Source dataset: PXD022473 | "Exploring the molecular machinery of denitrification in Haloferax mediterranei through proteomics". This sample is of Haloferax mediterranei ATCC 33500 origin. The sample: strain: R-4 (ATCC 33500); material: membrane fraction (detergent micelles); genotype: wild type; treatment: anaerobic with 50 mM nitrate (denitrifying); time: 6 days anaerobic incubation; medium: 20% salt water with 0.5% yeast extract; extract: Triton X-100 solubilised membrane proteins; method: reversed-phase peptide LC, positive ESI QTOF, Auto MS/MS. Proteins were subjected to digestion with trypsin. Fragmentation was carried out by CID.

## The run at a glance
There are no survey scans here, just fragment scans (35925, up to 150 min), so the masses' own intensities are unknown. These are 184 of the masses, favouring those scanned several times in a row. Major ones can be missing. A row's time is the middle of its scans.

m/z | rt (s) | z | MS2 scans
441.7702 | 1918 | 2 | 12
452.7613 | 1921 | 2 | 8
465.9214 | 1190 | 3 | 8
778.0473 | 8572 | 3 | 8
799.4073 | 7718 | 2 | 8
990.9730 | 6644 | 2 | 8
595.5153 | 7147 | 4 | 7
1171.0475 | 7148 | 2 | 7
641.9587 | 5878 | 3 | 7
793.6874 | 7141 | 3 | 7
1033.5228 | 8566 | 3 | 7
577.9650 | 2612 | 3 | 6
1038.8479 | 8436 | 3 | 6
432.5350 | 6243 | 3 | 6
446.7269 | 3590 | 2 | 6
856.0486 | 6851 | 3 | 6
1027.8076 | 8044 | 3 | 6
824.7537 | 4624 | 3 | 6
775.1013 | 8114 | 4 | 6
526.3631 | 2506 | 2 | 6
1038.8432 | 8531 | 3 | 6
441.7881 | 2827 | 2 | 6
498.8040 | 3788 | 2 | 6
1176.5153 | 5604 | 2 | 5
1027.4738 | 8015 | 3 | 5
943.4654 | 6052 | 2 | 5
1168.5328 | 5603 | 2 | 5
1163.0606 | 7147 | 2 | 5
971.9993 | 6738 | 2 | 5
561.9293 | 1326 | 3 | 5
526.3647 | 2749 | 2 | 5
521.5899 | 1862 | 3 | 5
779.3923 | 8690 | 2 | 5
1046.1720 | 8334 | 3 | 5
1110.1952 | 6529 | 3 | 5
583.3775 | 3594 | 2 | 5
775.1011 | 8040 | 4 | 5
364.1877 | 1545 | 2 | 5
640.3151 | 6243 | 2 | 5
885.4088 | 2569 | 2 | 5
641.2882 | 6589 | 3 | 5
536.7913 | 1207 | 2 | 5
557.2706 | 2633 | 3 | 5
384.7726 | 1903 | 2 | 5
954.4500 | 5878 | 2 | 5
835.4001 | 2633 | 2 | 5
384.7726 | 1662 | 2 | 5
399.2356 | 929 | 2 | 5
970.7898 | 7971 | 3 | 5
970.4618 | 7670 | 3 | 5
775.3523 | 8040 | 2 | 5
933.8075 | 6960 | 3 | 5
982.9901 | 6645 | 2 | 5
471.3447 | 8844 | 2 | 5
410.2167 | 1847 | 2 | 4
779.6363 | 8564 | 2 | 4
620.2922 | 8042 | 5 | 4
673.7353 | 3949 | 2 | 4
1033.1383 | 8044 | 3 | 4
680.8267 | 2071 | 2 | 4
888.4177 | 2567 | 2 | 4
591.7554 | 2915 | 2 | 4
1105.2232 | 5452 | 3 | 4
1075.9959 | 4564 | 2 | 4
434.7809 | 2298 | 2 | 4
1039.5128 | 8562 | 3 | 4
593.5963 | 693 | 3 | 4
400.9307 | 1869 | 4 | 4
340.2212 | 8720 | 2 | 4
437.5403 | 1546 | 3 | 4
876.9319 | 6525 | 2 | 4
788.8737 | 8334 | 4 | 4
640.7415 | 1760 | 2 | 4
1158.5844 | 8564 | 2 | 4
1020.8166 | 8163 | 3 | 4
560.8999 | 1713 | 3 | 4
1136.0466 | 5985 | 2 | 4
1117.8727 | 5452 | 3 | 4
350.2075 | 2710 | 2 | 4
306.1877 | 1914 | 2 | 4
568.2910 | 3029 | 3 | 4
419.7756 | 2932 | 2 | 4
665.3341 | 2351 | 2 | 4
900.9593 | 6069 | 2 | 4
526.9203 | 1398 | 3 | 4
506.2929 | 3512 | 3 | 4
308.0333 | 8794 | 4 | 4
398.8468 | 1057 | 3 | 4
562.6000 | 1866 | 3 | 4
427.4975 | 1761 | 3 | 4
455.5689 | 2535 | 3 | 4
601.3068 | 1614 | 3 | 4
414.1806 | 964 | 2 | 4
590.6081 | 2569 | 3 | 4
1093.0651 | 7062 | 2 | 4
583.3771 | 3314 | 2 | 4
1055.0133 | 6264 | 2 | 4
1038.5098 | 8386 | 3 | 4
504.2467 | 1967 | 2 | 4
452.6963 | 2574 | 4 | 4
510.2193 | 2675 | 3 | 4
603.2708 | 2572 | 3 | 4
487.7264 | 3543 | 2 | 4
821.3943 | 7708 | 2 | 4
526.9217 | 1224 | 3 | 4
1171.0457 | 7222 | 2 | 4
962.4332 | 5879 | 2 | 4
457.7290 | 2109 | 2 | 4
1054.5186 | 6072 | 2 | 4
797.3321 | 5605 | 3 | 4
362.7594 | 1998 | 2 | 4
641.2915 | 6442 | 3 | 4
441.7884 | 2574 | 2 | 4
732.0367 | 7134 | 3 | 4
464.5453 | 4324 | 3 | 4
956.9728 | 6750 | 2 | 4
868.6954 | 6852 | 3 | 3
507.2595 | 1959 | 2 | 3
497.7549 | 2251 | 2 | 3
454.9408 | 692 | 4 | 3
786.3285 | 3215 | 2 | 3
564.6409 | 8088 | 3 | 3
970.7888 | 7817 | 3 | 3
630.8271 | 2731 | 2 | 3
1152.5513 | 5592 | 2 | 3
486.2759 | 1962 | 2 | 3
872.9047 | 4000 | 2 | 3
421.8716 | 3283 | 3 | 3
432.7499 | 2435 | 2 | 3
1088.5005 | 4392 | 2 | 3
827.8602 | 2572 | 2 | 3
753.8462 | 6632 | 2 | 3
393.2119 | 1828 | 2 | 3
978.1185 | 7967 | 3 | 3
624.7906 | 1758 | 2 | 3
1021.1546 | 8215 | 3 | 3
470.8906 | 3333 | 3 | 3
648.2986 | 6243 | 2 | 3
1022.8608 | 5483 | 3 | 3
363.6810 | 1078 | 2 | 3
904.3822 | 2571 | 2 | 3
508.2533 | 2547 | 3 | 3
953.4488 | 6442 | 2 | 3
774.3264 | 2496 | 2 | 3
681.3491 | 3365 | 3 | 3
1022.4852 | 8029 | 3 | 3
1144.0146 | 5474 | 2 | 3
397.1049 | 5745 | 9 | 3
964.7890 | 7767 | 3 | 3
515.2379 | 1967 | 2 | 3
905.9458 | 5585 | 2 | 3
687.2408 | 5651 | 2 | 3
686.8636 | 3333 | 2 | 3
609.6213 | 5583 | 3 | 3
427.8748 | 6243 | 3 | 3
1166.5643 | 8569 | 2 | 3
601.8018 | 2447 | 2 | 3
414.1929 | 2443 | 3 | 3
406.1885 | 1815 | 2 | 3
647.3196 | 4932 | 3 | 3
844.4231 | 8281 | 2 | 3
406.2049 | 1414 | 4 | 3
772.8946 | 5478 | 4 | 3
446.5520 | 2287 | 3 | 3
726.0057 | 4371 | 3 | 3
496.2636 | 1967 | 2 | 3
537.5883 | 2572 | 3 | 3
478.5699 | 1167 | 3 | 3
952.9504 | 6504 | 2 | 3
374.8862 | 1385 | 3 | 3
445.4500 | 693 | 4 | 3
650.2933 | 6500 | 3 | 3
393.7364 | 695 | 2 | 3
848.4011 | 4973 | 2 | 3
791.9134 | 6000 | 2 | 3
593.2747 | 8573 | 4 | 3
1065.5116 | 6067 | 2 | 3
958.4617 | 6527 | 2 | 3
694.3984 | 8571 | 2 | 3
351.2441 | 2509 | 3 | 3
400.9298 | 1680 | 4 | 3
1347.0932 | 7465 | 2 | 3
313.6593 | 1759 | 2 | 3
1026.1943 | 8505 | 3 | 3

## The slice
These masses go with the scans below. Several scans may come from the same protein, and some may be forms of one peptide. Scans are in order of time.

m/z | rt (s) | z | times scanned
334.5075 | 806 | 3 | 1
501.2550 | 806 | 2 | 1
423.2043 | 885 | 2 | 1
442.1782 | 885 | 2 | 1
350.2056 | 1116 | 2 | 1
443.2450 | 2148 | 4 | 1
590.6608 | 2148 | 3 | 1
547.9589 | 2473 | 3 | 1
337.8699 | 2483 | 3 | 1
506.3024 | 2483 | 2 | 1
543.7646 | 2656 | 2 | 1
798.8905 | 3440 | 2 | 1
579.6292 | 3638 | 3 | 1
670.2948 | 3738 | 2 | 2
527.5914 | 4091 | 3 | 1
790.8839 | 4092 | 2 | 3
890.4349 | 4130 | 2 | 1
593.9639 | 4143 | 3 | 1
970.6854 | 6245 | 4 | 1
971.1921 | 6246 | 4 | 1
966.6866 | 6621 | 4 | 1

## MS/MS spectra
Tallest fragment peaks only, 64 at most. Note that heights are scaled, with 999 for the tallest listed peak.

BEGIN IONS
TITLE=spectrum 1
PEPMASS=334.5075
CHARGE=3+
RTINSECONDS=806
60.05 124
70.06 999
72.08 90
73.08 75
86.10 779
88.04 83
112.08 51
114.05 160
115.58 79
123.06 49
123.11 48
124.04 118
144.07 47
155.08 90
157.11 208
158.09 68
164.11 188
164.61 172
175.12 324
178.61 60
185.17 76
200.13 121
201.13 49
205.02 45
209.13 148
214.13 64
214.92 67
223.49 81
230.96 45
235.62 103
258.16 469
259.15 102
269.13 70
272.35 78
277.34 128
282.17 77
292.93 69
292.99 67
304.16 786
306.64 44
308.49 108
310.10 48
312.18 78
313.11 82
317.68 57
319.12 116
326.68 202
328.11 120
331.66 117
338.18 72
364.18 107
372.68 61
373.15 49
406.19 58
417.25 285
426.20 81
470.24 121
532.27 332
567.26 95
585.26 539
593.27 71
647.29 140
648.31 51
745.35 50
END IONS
Ions assigned: {"70.06": "imm P", "86.10": "imm L/I", "88.04": "imm D", "157.11": "y(1)-H2O", "158.09": "y(1)-NH3", "175.12": "y(1)", "209.13": "y(3)^2+", "235.62": "b(4)^2+", "258.16": "b(2)", "304.16": "y(2)", "328.11": "internal-PDD", "338.18": "b(3)-NH3", "372.68": "y(6)^2+", "417.25": "y(3)", "470.24": "b(4)", "532.27": "y(4)", "567.26": "b(5)-H2O", "585.26": "b(5)", "647.29": "y(5)"}
Assignment: RTPDDLER (near certain)
From: proline dehydrogenase (yusM, I3R1E5)

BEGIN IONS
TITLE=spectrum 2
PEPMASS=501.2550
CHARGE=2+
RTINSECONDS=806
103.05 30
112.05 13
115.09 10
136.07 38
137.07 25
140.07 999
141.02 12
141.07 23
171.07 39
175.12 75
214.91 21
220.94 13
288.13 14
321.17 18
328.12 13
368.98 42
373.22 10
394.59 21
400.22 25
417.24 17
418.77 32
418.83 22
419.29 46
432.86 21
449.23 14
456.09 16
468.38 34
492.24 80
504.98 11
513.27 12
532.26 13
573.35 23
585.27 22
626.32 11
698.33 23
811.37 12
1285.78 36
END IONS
The same neutral mass as scan 1, in a different charge state and at about the same time. The peaks in common include that scan's b(5), y(1), y(3) and y(4).
Ions assigned: {"175.12": "y(1)", "400.22": "y(3)-NH3", "417.24": "y(3)", "492.24": "precursor-H2O^2+", "532.26": "y(4)", "585.27": "b(5)"}
Assignment: RTPDDLER (very likely)
From: proline dehydrogenase (yusM, I3R1E5)

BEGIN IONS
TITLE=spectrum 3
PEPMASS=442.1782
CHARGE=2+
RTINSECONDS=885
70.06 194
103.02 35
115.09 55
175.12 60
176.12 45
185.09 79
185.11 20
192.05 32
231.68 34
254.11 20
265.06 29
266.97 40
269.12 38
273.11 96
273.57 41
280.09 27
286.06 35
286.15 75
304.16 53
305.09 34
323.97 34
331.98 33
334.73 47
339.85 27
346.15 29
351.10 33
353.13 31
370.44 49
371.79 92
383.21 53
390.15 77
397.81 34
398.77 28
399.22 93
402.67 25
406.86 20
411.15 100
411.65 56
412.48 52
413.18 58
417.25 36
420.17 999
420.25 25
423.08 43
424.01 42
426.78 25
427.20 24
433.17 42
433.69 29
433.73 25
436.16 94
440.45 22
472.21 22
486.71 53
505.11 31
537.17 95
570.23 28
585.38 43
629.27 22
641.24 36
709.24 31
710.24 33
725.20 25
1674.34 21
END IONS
Ions assigned: {"70.06": "imm P", "175.12": "y(1)", "286.15": "y(2)-H2O", "304.16": "y(2)", "417.25": "y(3)", "570.23": "y(4)", "709.24": "b(6)"}
Assignment: TPDDLER with a potassium ion in place of a proton (+37.956 Da) (unlocalised) (long shot)
From: proline dehydrogenase (yusM, I3R1E5), if the peptide is right

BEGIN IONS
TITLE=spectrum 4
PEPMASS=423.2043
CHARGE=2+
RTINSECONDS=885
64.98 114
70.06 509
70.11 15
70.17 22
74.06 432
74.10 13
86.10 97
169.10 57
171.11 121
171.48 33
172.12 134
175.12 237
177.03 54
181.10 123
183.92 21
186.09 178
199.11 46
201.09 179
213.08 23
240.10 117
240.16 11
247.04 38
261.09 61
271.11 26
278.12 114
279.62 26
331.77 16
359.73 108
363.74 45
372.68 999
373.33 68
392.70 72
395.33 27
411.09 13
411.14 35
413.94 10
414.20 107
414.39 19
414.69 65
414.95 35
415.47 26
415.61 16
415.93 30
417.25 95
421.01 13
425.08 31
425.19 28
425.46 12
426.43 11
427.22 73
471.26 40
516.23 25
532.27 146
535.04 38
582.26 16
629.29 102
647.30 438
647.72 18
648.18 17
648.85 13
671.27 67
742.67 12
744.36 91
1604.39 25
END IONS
Compared with scan 2, the neutral mass is about 156.10 Da lighter. The peaks in common include that scan's y(1), y(3) and y(4).
Ions assigned: {"70.06": "imm P", "86.10": "imm L/I", "171.11": "a(2)", "175.12": "y(1)", "181.10": "b(2)-H2O", "199.11": "b(2)", "372.68": "y(6)^2+", "414.20": "precursor-H2O^2+", "417.25": "y(3)", "532.27": "y(4)", "629.29": "y(5)-H2O", "647.30": "y(5)", "744.36": "y(6)"}
Assignment: TPDDLER (near certain)
From: proline dehydrogenase (yusM, I3R1E5)

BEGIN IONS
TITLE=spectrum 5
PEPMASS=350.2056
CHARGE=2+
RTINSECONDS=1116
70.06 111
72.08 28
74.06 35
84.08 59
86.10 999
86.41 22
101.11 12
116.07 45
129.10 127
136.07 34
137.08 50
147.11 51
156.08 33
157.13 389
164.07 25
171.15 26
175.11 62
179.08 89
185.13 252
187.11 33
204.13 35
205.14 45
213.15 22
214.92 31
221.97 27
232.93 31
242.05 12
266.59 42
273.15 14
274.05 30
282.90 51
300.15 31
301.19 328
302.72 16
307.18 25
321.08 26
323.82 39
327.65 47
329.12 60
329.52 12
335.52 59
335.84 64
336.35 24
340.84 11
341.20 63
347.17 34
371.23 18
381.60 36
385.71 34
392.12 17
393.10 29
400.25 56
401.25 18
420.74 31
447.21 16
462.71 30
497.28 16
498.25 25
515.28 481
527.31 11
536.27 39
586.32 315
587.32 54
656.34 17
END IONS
Ions assigned: {"70.06": "imm P", "72.08": "imm V", "84.08": "imm K-NH3", "86.10": "imm L/I", "101.11": "imm K", "129.10": "y(1)-H2O", "147.11": "y(1)", "157.13": "a(2)", "185.13": "b(2)", "187.11": "y(2)-NH3", "300.15": "b(3)", "301.19": "y(3)", "341.20": "precursor-H2O^2+", "400.25": "y(4)", "498.25": "y(5)-NH3", "515.28": "y(5)", "586.32": "y(6)"}
Assignment: LADVPGK (near certain)
From: proline dehydrogenase (yusM, I3R1E5)

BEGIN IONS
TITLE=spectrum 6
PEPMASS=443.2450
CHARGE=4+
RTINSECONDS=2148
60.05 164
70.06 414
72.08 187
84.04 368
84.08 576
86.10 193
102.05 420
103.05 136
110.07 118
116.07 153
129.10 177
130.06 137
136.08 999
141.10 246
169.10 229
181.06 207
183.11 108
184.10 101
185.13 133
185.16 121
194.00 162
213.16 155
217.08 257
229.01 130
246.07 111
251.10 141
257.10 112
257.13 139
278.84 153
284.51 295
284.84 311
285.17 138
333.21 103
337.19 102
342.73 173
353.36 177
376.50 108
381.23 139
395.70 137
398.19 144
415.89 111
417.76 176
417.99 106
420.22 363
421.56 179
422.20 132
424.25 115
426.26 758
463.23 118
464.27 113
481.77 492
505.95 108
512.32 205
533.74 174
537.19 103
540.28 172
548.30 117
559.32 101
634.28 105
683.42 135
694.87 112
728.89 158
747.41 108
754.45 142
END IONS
Ions assigned: {"70.06": "imm P", "72.08": "imm V", "84.04": "imm E-H2O", "84.08": "imm K-NH3", "86.10": "imm L/I", "102.05": "imm E", "110.07": "imm H", "129.10": "y(1)-H2O", "136.08": "imm Y", "213.16": "b(2)", "284.51": "y(8)^3+", "284.84": "y(8)^3+ isotope", "333.21": "y(6)-H2O^2+", "337.19": "internal-AHK", "395.70": "b(7)^2+", "420.22": "y(11)^3+", "424.25": "b(4)-NH3", "426.26": "y(8)^2+", "481.77": "y(9)-H2O^2+", "512.32": "b(5)", "548.30": "y(10)^2+", "683.42": "y(6)", "754.45": "y(7)"}
Assignment: LVK[Carbamyl]GAYDEPASIAHKK (long shot)
From: proline dehydrogenase (yusM, I3R1E5), if the peptide is right

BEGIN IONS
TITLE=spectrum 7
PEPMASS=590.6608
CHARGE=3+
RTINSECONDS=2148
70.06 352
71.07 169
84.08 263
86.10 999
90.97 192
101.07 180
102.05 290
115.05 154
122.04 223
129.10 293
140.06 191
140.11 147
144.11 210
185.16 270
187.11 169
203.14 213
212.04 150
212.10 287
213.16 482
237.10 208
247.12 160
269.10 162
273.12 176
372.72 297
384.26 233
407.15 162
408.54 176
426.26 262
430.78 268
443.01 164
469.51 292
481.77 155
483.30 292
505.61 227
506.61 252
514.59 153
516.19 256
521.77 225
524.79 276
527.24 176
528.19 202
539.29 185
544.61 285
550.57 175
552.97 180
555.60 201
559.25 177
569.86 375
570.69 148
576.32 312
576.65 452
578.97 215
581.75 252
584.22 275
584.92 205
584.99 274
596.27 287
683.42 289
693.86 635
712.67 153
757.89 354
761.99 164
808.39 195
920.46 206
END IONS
Ions assigned: nothing assigned
Assignment: none found

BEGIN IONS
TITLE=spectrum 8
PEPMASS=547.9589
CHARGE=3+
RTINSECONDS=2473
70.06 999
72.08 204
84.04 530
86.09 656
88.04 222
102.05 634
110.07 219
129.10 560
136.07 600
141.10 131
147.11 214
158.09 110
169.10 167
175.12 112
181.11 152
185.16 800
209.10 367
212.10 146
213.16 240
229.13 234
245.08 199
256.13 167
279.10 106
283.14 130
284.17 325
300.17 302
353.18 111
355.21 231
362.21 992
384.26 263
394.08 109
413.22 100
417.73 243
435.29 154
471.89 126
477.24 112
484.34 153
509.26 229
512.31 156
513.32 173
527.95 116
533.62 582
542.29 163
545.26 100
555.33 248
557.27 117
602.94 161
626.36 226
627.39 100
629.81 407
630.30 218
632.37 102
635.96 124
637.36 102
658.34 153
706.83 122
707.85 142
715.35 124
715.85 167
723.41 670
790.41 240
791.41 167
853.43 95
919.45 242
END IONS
Ions assigned: {"70.06": "imm P", "72.08": "imm V", "86.09": "imm L/I", "88.04": "imm D", "102.05": "imm E", "110.07": "imm H", "129.10": "y(1)-H2O", "136.07": "imm Y", "147.11": "y(1)", "169.10": "internal-PA", "181.11": "internal-AH-CO", "185.16": "a(2)", "209.10": "internal-AH", "213.16": "b(2)", "229.13": "internal-K[Carbamyl]G", "245.08": "internal-DE", "279.10": "internal-YD", "284.17": "y(2)", "300.17": "internal-K[Carbamyl]GA", "355.21": "y(3)", "362.21": "y(7)^2+", "384.26": "b(3)", "417.73": "y(8)-H2O^2+", "477.24": "y(13)^3+", "512.31": "b(5)", "542.29": "precursor-NH3^3+", "555.33": "y(5)", "557.27": "y(10)-NH3^2+", "626.36": "y(6)", "629.81": "y(12)^2+", "706.83": "y(13)-NH3^2+", "715.35": "y(13)^2+", "723.41": "y(7)", "790.41": "b(7)", "919.45": "b(8)"}
Assignment: LVK[Carbamyl]GAYDEPASIAHK (likely) or [Carbamyl]-LVKGAYDEPASIAHK (long shot)
From: proline dehydrogenase (yusM, I3R1E5), if the peptide is right

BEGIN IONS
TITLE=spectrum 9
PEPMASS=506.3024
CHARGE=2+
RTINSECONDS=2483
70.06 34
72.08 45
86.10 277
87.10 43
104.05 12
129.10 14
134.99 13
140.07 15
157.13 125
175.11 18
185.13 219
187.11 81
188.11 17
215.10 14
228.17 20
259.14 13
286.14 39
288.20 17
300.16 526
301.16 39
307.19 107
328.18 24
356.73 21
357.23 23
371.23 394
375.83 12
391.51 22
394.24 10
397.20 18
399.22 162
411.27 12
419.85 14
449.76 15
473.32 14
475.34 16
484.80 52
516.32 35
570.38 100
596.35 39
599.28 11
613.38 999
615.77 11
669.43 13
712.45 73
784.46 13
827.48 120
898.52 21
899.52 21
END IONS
Relative to scan 5, this peptide measures about 312.19 Da heavier. Recurring here: scan 5's b(2) and b(3). Moved by the same mass: that scan's y(3) to 613.38 (y(5) here), y(4) to 712.45 (y(6) here), y(5) to 827.48 (y(7) here), y(6) to 898.52 (y(8) here).
Ions assigned: {"70.06": "imm P", "72.08": "imm V", "86.10": "imm L/I", "87.10": "imm L/I isotope", "157.13": "a(2)", "185.13": "b(2)", "187.11": "internal-DV-CO", "215.10": "internal-DV", "286.14": "internal-ADV", "288.20": "y(2)", "300.16": "b(3)", "307.19": "y(5)^2+", "356.73": "y(6)^2+", "371.23": "a(4)", "399.22": "b(4)", "449.76": "y(8)^2+", "516.32": "y(4)", "596.35": "y(5)-NH3", "613.38": "y(5)", "712.45": "y(6)", "827.48": "y(7)", "898.52": "y(8)", "899.52": "y(8) isotope"}
Assignment: LADVPGK[Carbamyl]IR (likely)
From: proline dehydrogenase (yusM, I3R1E5), if the peptide is right

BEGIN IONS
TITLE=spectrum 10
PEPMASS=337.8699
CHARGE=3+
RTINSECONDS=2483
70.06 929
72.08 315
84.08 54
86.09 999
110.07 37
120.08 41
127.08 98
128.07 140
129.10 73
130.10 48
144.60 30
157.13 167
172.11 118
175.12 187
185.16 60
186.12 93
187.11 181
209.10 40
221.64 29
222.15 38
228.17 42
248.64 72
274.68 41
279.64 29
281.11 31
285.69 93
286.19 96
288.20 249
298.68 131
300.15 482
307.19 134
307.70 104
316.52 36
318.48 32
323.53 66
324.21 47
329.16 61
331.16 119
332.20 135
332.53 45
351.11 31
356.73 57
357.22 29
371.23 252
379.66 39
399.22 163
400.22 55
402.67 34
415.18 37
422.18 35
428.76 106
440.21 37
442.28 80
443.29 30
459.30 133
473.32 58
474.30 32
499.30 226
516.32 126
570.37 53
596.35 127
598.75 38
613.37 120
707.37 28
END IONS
Against scan 5, this peptide measures about 312.19 Da heavier. Recurring here: that scan's b(3). Moved by the same mass: scan 5's y(1) to 459.30 (y(3) here), y(3) to 613.37 (y(5) here).
Ions assigned: {"70.06": "imm P", "72.08": "imm V", "86.09": "imm L/I", "144.60": "y(2)^2+", "157.13": "a(2)", "175.12": "y(1)", "221.64": "y(3)-NH3^2+", "288.20": "y(2)", "298.68": "y(5)-NH3^2+", "300.15": "b(3)", "307.19": "y(5)^2+", "332.20": "precursor-NH3^3+", "356.73": "y(6)^2+", "371.23": "a(4)", "399.22": "b(4)", "442.28": "y(3)-NH3", "459.30": "y(3)", "499.30": "y(4)-NH3", "516.32": "y(4)", "596.35": "y(5)-NH3", "613.37": "y(5)", "707.37": "b(7)-NH3"}
Assignment: LADVPGK[Carbamyl]IR (very likely)
From: proline dehydrogenase (yusM, I3R1E5)

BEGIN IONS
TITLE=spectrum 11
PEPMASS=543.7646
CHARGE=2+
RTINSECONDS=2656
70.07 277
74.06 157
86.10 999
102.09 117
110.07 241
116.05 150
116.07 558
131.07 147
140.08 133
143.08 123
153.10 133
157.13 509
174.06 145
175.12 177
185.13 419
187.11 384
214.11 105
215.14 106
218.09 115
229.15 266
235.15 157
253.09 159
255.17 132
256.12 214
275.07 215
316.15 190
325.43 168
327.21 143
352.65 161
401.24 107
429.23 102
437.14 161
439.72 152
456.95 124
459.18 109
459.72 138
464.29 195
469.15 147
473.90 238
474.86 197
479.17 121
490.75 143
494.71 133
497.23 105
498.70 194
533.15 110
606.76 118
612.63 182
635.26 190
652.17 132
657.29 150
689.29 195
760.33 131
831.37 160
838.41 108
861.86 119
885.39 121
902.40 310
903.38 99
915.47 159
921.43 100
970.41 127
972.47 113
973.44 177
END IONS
Ions assigned: {"86.10": "imm L/I", "110.07": "imm H", "157.13": "a(2)", "185.13": "b(2)", "327.21": "b(4)", "689.29": "y(6)", "760.33": "y(7)", "831.37": "y(8)", "902.40": "y(9)", "973.44": "y(10)"}
Assignment: IAAAADDHGVF (near certain)
From: proline dehydrogenase (yusM, I3R1E5)

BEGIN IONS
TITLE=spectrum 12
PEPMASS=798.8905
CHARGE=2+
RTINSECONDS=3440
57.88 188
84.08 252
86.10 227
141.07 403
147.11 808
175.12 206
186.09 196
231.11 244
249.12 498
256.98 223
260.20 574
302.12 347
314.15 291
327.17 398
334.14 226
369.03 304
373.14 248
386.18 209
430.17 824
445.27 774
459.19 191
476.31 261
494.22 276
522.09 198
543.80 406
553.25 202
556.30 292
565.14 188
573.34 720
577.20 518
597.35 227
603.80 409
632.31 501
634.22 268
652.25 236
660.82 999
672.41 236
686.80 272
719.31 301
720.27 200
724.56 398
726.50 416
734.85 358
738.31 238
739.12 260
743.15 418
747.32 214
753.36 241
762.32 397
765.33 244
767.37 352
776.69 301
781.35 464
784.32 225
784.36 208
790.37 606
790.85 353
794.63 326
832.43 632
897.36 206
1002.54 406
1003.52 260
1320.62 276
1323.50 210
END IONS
Ions assigned: {"84.08": "imm K-NH3", "86.10": "imm L/I", "147.11": "y(1)", "186.09": "internal-AN", "249.12": "a(2)", "260.20": "y(2)", "334.14": "b(3)", "373.14": "b(4)-H2O", "430.17": "b(5)-H2O", "445.27": "y(4)", "556.30": "y(5)-NH3", "573.34": "y(5)", "577.20": "b(6)-H2O", "603.80": "y(11)^2+", "632.31": "y(12)^2+", "634.22": "b(7)-H2O", "652.25": "b(7)", "660.82": "y(13)^2+", "672.41": "y(6)", "747.32": "b(8)-H2O", "765.33": "b(8)", "790.37": "precursor-NH3^2+", "832.43": "y(7)", "1002.54": "y(9)", "1320.62": "y(13)"}
Assignment: EFGGGM[Oxidation]GLC[Carbamidomethyl]VQANLK (very likely)
From: proline dehydrogenase (yusM, I3R1E5)

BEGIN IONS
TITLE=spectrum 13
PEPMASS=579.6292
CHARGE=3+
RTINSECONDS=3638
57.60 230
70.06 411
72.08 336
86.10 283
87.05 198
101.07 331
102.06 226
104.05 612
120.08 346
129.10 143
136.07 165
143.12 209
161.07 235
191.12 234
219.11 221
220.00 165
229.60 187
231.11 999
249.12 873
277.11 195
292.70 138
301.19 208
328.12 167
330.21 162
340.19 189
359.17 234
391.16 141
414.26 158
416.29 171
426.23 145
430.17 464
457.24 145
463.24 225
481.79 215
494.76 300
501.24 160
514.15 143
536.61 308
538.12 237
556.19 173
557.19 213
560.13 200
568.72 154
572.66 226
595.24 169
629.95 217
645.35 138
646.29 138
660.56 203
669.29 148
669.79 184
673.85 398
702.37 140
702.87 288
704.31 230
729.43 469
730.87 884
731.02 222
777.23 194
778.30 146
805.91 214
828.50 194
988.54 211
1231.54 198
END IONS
Relative to scan 12, this peptide measures about 140.10 Da heavier. Moved by the same mass, divided by the ion's charge: that scan's y(11)^2+ to 673.85 (y(12)^2+ here), y(12)^2+ to 702.37 (y(13)^2+ here), y(13)^2+ to 730.87 (y(14)^2+ here).
Ions assigned: {"72.08": "imm V", "86.10": "imm L/I", "102.06": "a(1)", "104.05": "imm M", "120.08": "imm F", "249.12": "a(2)", "301.19": "y(5)^2+", "391.16": "b(4)", "416.29": "y(3)", "430.17": "b(5)-H2O", "494.76": "y(8)^2+", "536.61": "y(15)^3+", "645.35": "y(11)^2+", "673.85": "y(12)^2+", "702.37": "y(13)^2+", "729.43": "y(6)", "730.87": "y(14)^2+", "828.50": "y(7)", "988.54": "y(8)"}
Assignment: EFGGGMGLC[Carbamidomethyl]VQANLKR (near certain)
From: proline dehydrogenase (yusM, I3R1E5)

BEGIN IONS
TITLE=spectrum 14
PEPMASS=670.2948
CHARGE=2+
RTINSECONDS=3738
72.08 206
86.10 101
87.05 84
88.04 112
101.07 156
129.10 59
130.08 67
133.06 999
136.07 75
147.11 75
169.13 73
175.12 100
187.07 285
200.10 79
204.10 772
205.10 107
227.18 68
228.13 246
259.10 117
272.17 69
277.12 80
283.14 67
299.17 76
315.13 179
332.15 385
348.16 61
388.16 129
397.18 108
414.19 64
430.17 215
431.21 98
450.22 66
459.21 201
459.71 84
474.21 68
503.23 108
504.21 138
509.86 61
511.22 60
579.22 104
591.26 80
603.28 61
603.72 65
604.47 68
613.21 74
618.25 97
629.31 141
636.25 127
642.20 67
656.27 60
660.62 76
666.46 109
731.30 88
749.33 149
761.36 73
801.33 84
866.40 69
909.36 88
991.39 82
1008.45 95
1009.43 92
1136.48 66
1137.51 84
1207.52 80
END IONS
Ions assigned: {"72.08": "imm V", "86.10": "imm L/I", "101.07": "imm Q", "133.06": "y(1)", "187.07": "y(2)-NH3", "200.10": "internal-QA", "204.10": "y(2)", "205.10": "internal-FG", "228.13": "internal-VQ", "259.10": "b(2)-H2O", "277.12": "b(2)", "299.17": "internal-VQA", "315.13": "y(3)-NH3", "332.15": "y(3)", "414.19": "y(4)-NH3", "430.17": "b(5)-H2O", "459.21": "internal-C[Carbamidomethyl]VQA", "579.22": "b(6)", "591.26": "y(5)", "636.25": "b(7)", "749.33": "b(8)", "761.36": "y(7)", "909.36": "b(9)", "1136.48": "b(11)", "1207.52": "b(12)"}
Assignment: EFGGGMGLC[Carbamidomethyl]VQAN (near certain)
From: proline dehydrogenase (yusM, I3R1E5)

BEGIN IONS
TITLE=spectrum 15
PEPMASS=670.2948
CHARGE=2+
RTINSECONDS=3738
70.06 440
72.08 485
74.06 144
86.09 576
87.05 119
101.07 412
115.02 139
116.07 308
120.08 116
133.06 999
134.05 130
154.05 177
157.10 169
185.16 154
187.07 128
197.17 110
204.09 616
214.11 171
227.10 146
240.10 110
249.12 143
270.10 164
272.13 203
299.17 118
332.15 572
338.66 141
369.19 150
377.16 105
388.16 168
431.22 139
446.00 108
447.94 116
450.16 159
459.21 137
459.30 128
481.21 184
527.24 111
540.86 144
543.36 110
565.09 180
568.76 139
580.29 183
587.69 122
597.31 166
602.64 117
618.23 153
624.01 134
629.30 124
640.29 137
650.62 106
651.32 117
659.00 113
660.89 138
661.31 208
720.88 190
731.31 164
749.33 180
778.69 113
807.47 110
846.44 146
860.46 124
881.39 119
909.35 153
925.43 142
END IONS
Same precursor as scan 14 and at about the same time. Shared peaks include scan 14's b(9), y(1), y(2) and y(3).
Ions assigned: {"72.08": "imm V", "86.09": "imm L/I", "101.07": "imm Q", "120.08": "imm F", "133.06": "y(1)", "187.07": "y(2)-NH3", "204.09": "y(2)", "249.12": "a(2)", "299.17": "internal-VQA", "332.15": "y(3)", "388.16": "internal-C[Carbamidomethyl]VQ", "431.22": "y(4)", "618.23": "b(7)-H2O", "731.31": "b(8)-H2O", "909.35": "b(9)"}
Assignment: EFGGGMGLC[Carbamidomethyl]VQAN (very likely)
From: proline dehydrogenase (yusM, I3R1E5)

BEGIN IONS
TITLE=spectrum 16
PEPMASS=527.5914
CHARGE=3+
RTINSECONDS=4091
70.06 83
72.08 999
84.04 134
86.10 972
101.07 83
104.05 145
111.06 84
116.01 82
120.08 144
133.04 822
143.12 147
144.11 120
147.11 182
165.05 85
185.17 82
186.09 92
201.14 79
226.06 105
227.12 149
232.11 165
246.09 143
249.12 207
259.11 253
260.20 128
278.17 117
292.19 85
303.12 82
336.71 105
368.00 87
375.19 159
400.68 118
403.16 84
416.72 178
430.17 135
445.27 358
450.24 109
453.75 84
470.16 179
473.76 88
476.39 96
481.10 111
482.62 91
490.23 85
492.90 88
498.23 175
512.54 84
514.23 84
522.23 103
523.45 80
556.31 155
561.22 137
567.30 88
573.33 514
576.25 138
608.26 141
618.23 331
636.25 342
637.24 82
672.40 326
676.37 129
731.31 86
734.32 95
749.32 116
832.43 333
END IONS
Relative to scan 12, the neutral mass is about 16.01 Da lighter. Shared peaks include that scan's y(1), y(2), y(4), y(5), y(6) and y(7). Moved by the same mass: scan 12's b(7) to 636.25, b(8) to 749.32.
Ions assigned: {"72.08": "imm V", "84.04": "imm E-H2O", "86.10": "imm L/I", "101.07": "imm Q", "104.05": "imm M", "120.08": "imm F", "133.04": "imm C(cam)", "147.11": "y(1)", "186.09": "internal-AN", "246.09": "internal-GGM", "249.12": "a(2)", "259.11": "b(2)-H2O", "260.20": "y(2)", "336.71": "y(6)^2+", "416.72": "y(7)^2+", "430.17": "b(5)-H2O", "445.27": "y(4)", "556.31": "y(5)-NH3", "561.22": "b(6)-H2O", "567.30": "y(10)^2+", "573.33": "y(5)", "618.23": "b(7)-H2O", "636.25": "b(7)", "672.40": "y(6)", "731.31": "b(8)-H2O", "749.32": "b(8)", "832.43": "y(7)"}
Assignment: EFGGGMGLC[Carbamidomethyl]VQANLK (near certain)
From: proline dehydrogenase (yusM, I3R1E5)

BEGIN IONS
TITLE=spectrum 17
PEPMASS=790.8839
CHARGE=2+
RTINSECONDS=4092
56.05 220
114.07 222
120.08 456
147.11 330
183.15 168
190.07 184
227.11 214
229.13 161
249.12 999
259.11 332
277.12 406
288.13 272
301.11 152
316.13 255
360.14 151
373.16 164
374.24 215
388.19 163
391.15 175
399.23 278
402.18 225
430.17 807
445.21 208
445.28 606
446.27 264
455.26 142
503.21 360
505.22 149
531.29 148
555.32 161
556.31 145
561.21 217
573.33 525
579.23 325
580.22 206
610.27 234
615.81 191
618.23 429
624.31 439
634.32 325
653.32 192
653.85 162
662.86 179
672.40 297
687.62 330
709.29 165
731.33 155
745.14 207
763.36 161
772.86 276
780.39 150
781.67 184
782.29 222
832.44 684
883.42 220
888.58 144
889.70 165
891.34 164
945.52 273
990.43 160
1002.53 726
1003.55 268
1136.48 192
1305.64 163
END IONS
Same neutral mass as scan 16, in a different charge state and at about the same time. The peaks in common include that scan's y(1), y(4), y(5), y(6) and y(7).
Ions assigned: {"120.08": "imm F", "147.11": "y(1)", "249.12": "a(2)", "259.11": "b(2)-H2O", "277.12": "b(2)", "316.13": "b(3)-H2O", "374.24": "y(3)", "430.17": "b(5)-H2O", "445.28": "y(4)", "556.31": "y(5)-NH3", "561.21": "b(6)-H2O", "573.33": "y(5)", "579.23": "b(6)", "615.81": "y(12)-NH3^2+", "618.23": "b(7)-H2O", "624.31": "y(12)^2+", "672.40": "y(6)", "731.33": "b(8)-H2O", "832.44": "y(7)", "891.34": "b(9)-H2O", "945.52": "y(8)", "990.43": "b(10)-H2O", "1002.53": "y(9)", "1136.48": "b(11)"}
Assignment: EFGGGMGLC[Carbamidomethyl]VQANLK (near certain)
From: proline dehydrogenase (yusM, I3R1E5)

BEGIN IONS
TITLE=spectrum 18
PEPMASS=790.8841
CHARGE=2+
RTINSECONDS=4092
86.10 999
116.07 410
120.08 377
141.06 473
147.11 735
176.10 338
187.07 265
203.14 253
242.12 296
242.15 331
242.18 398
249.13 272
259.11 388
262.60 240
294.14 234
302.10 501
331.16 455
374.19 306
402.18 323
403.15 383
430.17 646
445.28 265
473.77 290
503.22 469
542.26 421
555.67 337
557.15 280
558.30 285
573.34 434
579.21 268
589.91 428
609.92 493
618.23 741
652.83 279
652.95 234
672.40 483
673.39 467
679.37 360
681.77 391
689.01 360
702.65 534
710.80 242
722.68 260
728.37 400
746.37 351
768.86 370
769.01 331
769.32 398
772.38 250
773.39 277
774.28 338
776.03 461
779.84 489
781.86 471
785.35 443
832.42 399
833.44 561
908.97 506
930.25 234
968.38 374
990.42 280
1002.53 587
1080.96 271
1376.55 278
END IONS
Same precursor as scan 17 and at about the same time. The peaks in common include scan 17's y(1), y(4), y(5), y(6), y(7) and y(9).
Ions assigned: {"86.10": "imm L/I", "120.08": "imm F", "147.11": "y(1)", "242.18": "y(2)-H2O", "249.13": "a(2)", "259.11": "b(2)-H2O", "430.17": "b(5)-H2O", "445.28": "y(4)", "573.34": "y(5)", "579.21": "b(6)", "618.23": "b(7)-H2O", "652.83": "y(13)^2+", "672.40": "y(6)", "832.42": "y(7)", "990.42": "b(10)-H2O", "1002.53": "y(9)"}
Assignment: EFGGGMGLC[Carbamidomethyl]VQANLK (near certain)
From: proline dehydrogenase (yusM, I3R1E5)

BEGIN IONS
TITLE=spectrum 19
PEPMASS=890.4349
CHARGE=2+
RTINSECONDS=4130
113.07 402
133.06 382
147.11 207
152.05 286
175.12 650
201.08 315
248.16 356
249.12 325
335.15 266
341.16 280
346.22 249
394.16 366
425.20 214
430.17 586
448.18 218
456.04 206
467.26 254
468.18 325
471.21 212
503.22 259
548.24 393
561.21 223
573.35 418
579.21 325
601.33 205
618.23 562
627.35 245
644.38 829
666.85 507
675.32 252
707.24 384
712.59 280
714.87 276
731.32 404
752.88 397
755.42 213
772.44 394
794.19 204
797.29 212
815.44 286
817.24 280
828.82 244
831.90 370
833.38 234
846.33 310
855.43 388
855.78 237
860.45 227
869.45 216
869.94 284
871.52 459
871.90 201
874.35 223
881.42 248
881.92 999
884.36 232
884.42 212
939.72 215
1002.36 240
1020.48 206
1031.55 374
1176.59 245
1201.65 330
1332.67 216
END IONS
Against scan 18, this peptide measures about 199.10 Da heavier. The peaks in common include that scan's b(6). Moved by the same mass: scan 18's y(1) to 346.22 (y(2) here), y(4) to 644.38 (y(5) here), y(5) to 772.44 (y(6) here), y(6) to 871.52 (y(7) here), y(7) to 1031.55 (y(8) here).
Ions assigned: {"175.12": "y(1)", "249.12": "a(2)", "346.22": "y(2)", "430.17": "b(5)-H2O", "448.18": "b(5)", "561.21": "b(6)-H2O", "573.35": "y(4)", "579.21": "b(6)", "601.33": "y(10)^2+", "618.23": "b(7)-H2O", "627.35": "y(5)-NH3", "644.38": "y(5)", "666.85": "y(11)^2+", "731.32": "b(8)-H2O", "755.42": "y(6)-NH3", "772.44": "y(6)", "871.52": "y(7)", "881.42": "precursor-H2O^2+", "881.92": "precursor-NH3^2+", "1031.55": "y(8)", "1201.65": "y(10)", "1332.67": "y(11)"}
Assignment: EFGGGMGLC[Carbamidomethyl]VQANLK[Carbamyl]R (very likely)
From: proline dehydrogenase (yusM, I3R1E5)

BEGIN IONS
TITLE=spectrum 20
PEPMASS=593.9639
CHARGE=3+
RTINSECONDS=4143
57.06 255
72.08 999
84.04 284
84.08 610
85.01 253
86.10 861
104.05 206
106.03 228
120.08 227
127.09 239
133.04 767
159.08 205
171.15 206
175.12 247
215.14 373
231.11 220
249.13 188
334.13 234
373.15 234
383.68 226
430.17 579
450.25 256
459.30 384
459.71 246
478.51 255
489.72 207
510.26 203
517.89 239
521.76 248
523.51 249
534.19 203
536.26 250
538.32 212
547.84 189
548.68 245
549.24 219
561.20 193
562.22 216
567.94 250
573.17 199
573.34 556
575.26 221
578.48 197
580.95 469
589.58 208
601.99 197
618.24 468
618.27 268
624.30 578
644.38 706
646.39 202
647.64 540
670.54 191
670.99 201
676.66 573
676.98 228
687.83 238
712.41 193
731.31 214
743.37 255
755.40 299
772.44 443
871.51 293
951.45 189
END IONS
Ions assigned: {"72.08": "imm V", "84.04": "imm E-H2O", "86.10": "imm L/I", "104.05": "imm M", "120.08": "imm F", "133.04": "imm C(cam)", "175.12": "y(1)", "249.13": "a(2)", "334.13": "b(3)", "373.15": "b(4)-H2O", "430.17": "b(5)-H2O", "459.30": "y(3)", "573.34": "y(4)", "618.24": "b(7)-H2O", "644.38": "y(5)", "731.31": "b(8)-H2O", "772.44": "y(6)", "871.51": "y(7)"}
Assignment: EFGGGMGLC[Carbamidomethyl]VQANLK[Carbamyl]R (toss-up)
From: proline dehydrogenase (yusM, I3R1E5), if the peptide is right

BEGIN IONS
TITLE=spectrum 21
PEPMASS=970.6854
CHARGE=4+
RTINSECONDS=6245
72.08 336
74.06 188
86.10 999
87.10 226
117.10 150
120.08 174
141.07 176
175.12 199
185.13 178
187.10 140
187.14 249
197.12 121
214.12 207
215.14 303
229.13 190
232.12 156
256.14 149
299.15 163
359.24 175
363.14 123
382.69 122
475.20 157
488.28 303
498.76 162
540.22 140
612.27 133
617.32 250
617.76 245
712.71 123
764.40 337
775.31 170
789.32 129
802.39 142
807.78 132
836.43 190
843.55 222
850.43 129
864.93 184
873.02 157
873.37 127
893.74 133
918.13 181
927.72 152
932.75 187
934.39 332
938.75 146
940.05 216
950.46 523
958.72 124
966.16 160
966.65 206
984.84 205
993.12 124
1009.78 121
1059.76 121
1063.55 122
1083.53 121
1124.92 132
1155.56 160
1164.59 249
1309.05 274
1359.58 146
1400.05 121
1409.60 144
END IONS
Ions assigned: {"72.08": "imm V", "74.06": "imm T", "86.10": "imm L/I", "87.10": "imm L/I isotope", "120.08": "imm F", "175.12": "y(1)", "185.13": "b(2)", "214.12": "internal-AAA", "229.13": "y(2)-NH3", "359.24": "y(3)", "488.28": "y(4)", "617.32": "y(5)", "764.40": "y(6)", "873.02": "b(23)^3+", "950.46": "y(8)", "966.16": "precursor-H2O^4+", "1063.55": "y(9)", "1164.59": "y(10)", "1309.05": "b(23)^2+"}
Assignment: IAAAADDHGVFLWC[Carbamidomethyl]DM[Oxidation]EDHETTDVTLDAFEELAR (very likely)
From: proline dehydrogenase (yusM, I3R1E5)

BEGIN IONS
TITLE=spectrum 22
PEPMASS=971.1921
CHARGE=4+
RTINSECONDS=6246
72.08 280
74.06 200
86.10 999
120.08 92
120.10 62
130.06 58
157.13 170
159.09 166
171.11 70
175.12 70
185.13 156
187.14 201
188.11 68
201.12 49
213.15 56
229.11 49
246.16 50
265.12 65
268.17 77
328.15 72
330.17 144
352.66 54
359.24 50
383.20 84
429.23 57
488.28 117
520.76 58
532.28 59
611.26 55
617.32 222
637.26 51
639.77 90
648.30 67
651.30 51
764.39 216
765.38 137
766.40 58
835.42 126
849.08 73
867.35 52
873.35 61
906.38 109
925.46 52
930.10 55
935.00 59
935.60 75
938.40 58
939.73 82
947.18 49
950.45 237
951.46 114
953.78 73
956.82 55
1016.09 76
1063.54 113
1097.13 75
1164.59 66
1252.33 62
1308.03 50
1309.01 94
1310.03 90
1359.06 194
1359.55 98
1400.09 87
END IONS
Ions assigned: {"72.08": "imm V", "74.06": "imm T", "86.10": "imm L/I", "120.08": "imm F", "157.13": "a(2)", "159.09": "imm W", "175.12": "y(1)", "185.13": "b(2)", "201.12": "internal-VT", "246.16": "y(2)", "330.17": "internal-TLD", "359.24": "y(3)", "488.28": "y(4)", "532.28": "y(9)^2+", "617.32": "y(5)", "764.39": "y(6)", "835.42": "y(7)", "939.73": "b(25)^3+", "950.45": "y(8)", "1063.54": "y(9)", "1164.59": "y(10)", "1309.01": "b(23)^2+", "1400.09": "b(25)-H2O^2+"}
Assignment: IAAAADDHGVFLWC[Carbamidomethyl]DM[Oxidation]EDHETTDVTLDAFEELAR as its M+2 isotope (very likely)
From: proline dehydrogenase (yusM, I3R1E5)

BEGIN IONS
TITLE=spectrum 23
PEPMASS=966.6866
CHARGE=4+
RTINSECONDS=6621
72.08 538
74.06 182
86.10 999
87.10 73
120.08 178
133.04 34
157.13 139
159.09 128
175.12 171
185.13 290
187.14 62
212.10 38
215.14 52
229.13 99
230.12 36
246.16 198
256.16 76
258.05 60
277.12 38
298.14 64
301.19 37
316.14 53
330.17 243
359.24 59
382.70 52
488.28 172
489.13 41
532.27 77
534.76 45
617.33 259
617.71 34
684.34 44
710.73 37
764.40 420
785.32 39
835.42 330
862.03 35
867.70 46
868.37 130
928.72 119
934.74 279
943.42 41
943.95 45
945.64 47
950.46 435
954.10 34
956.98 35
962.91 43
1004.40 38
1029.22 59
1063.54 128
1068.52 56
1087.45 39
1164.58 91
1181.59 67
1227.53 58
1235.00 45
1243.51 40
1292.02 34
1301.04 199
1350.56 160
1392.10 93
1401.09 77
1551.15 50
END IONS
Against scan 21, this peptide measures about 16.00 Da lighter. Recurring here: that scan's y(1), y(3), y(4), y(5), y(6), y(8), y(9) and y(10). Shifted by that mass, divided by the ion's charge: that scan's b(23)^2+ to 1301.04, b(23)^3+ to 867.70.
Ions assigned: {"72.08": "imm V", "74.06": "imm T", "86.10": "imm L/I", "87.10": "imm L/I isotope", "120.08": "imm F", "157.13": "a(2)", "159.09": "imm W", "175.12": "y(1)", "185.13": "b(2)", "229.13": "y(2)-NH3", "246.16": "y(2)", "330.17": "internal-TLD", "359.24": "y(3)", "382.70": "y(6)^2+", "488.28": "y(4)", "532.27": "y(9)^2+", "534.76": "b(11)^2+", "617.33": "y(5)", "684.34": "b(13)^2+", "764.40": "y(6)", "835.42": "y(7)", "867.70": "b(23)^3+", "950.46": "y(8)", "1063.54": "y(9)", "1068.52": "b(11)", "1164.58": "y(10)", "1181.59": "b(12)", "1243.51": "b(22)^2+", "1292.02": "b(23)-H2O^2+", "1301.04": "b(23)^2+", "1350.56": "b(24)^2+", "1392.10": "b(25)-H2O^2+", "1401.09": "b(25)^2+"}
Assignment: IAAAADDHGVFLWC[Carbamidomethyl]DMEDHETTDVTLDAFEELAR (very likely)
From: proline dehydrogenase (yusM, I3R1E5)

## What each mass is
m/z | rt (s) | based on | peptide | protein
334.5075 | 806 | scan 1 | RTPDDLER | yusM
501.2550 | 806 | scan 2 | RTPDDLER | yusM
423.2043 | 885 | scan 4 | TPDDLER | yusM
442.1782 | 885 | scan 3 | TPDDLER with a potassium ion in place of a proton (+37.956 Da) (unlocalised) (only a guess) | yusM, if the peptide is right
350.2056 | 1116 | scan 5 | LADVPGK | yusM
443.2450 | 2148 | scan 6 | LVK[Carbamyl]GAYDEPASIAHKK (only a guess) | yusM, if the peptide is right
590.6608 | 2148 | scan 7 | unassigned | -
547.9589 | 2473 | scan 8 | LVK[Carbamyl]GAYDEPASIAHK (uncertain) | yusM, if the peptide is right
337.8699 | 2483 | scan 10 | LADVPGK[Carbamyl]IR | yusM
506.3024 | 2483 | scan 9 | LADVPGK[Carbamyl]IR (uncertain) | yusM, if the peptide is right
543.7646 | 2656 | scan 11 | IAAAADDHGVF | yusM
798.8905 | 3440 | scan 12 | EFGGGM[Oxidation]GLC[Carbamidomethyl]VQANLK | yusM
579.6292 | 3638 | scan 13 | EFGGGMGLC[Carbamidomethyl]VQANLKR | yusM
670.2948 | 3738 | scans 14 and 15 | EFGGGMGLC[Carbamidomethyl]VQAN | yusM
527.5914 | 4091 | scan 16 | EFGGGMGLC[Carbamidomethyl]VQANLK | yusM
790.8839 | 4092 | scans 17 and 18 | EFGGGMGLC[Carbamidomethyl]VQANLK | yusM
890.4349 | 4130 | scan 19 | EFGGGMGLC[Carbamidomethyl]VQANLK[Carbamyl]R | yusM
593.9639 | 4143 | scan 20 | EFGGGMGLC[Carbamidomethyl]VQANLK[Carbamyl]R (only a guess) | yusM, if the peptide is right
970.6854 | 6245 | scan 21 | IAAAADDHGVFLWC[Carbamidomethyl]DM[Oxidation]EDHETTDVTLDAFEELAR | yusM
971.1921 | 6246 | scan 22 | IAAAADDHGVFLWC[Carbamidomethyl]DM[Oxidation]EDHETTDVTLDAFEELAR as its M+2 isotope | yusM
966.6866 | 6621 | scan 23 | IAAAADDHGVFLWC[Carbamidomethyl]DMEDHETTDVTLDAFEELAR | yusM

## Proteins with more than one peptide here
- Scans 1, 2, 4, 5, 10, 11, 12, 13, 14, 15, 16, 17, 18, 19, 21, 22 and 23: 9 peptides of proline dehydrogenase (yusM, I3R1E5). These scans cover residues 93-158 of its 279 residues. Scans 3, 6, 8, 9 and 20 may belong here too.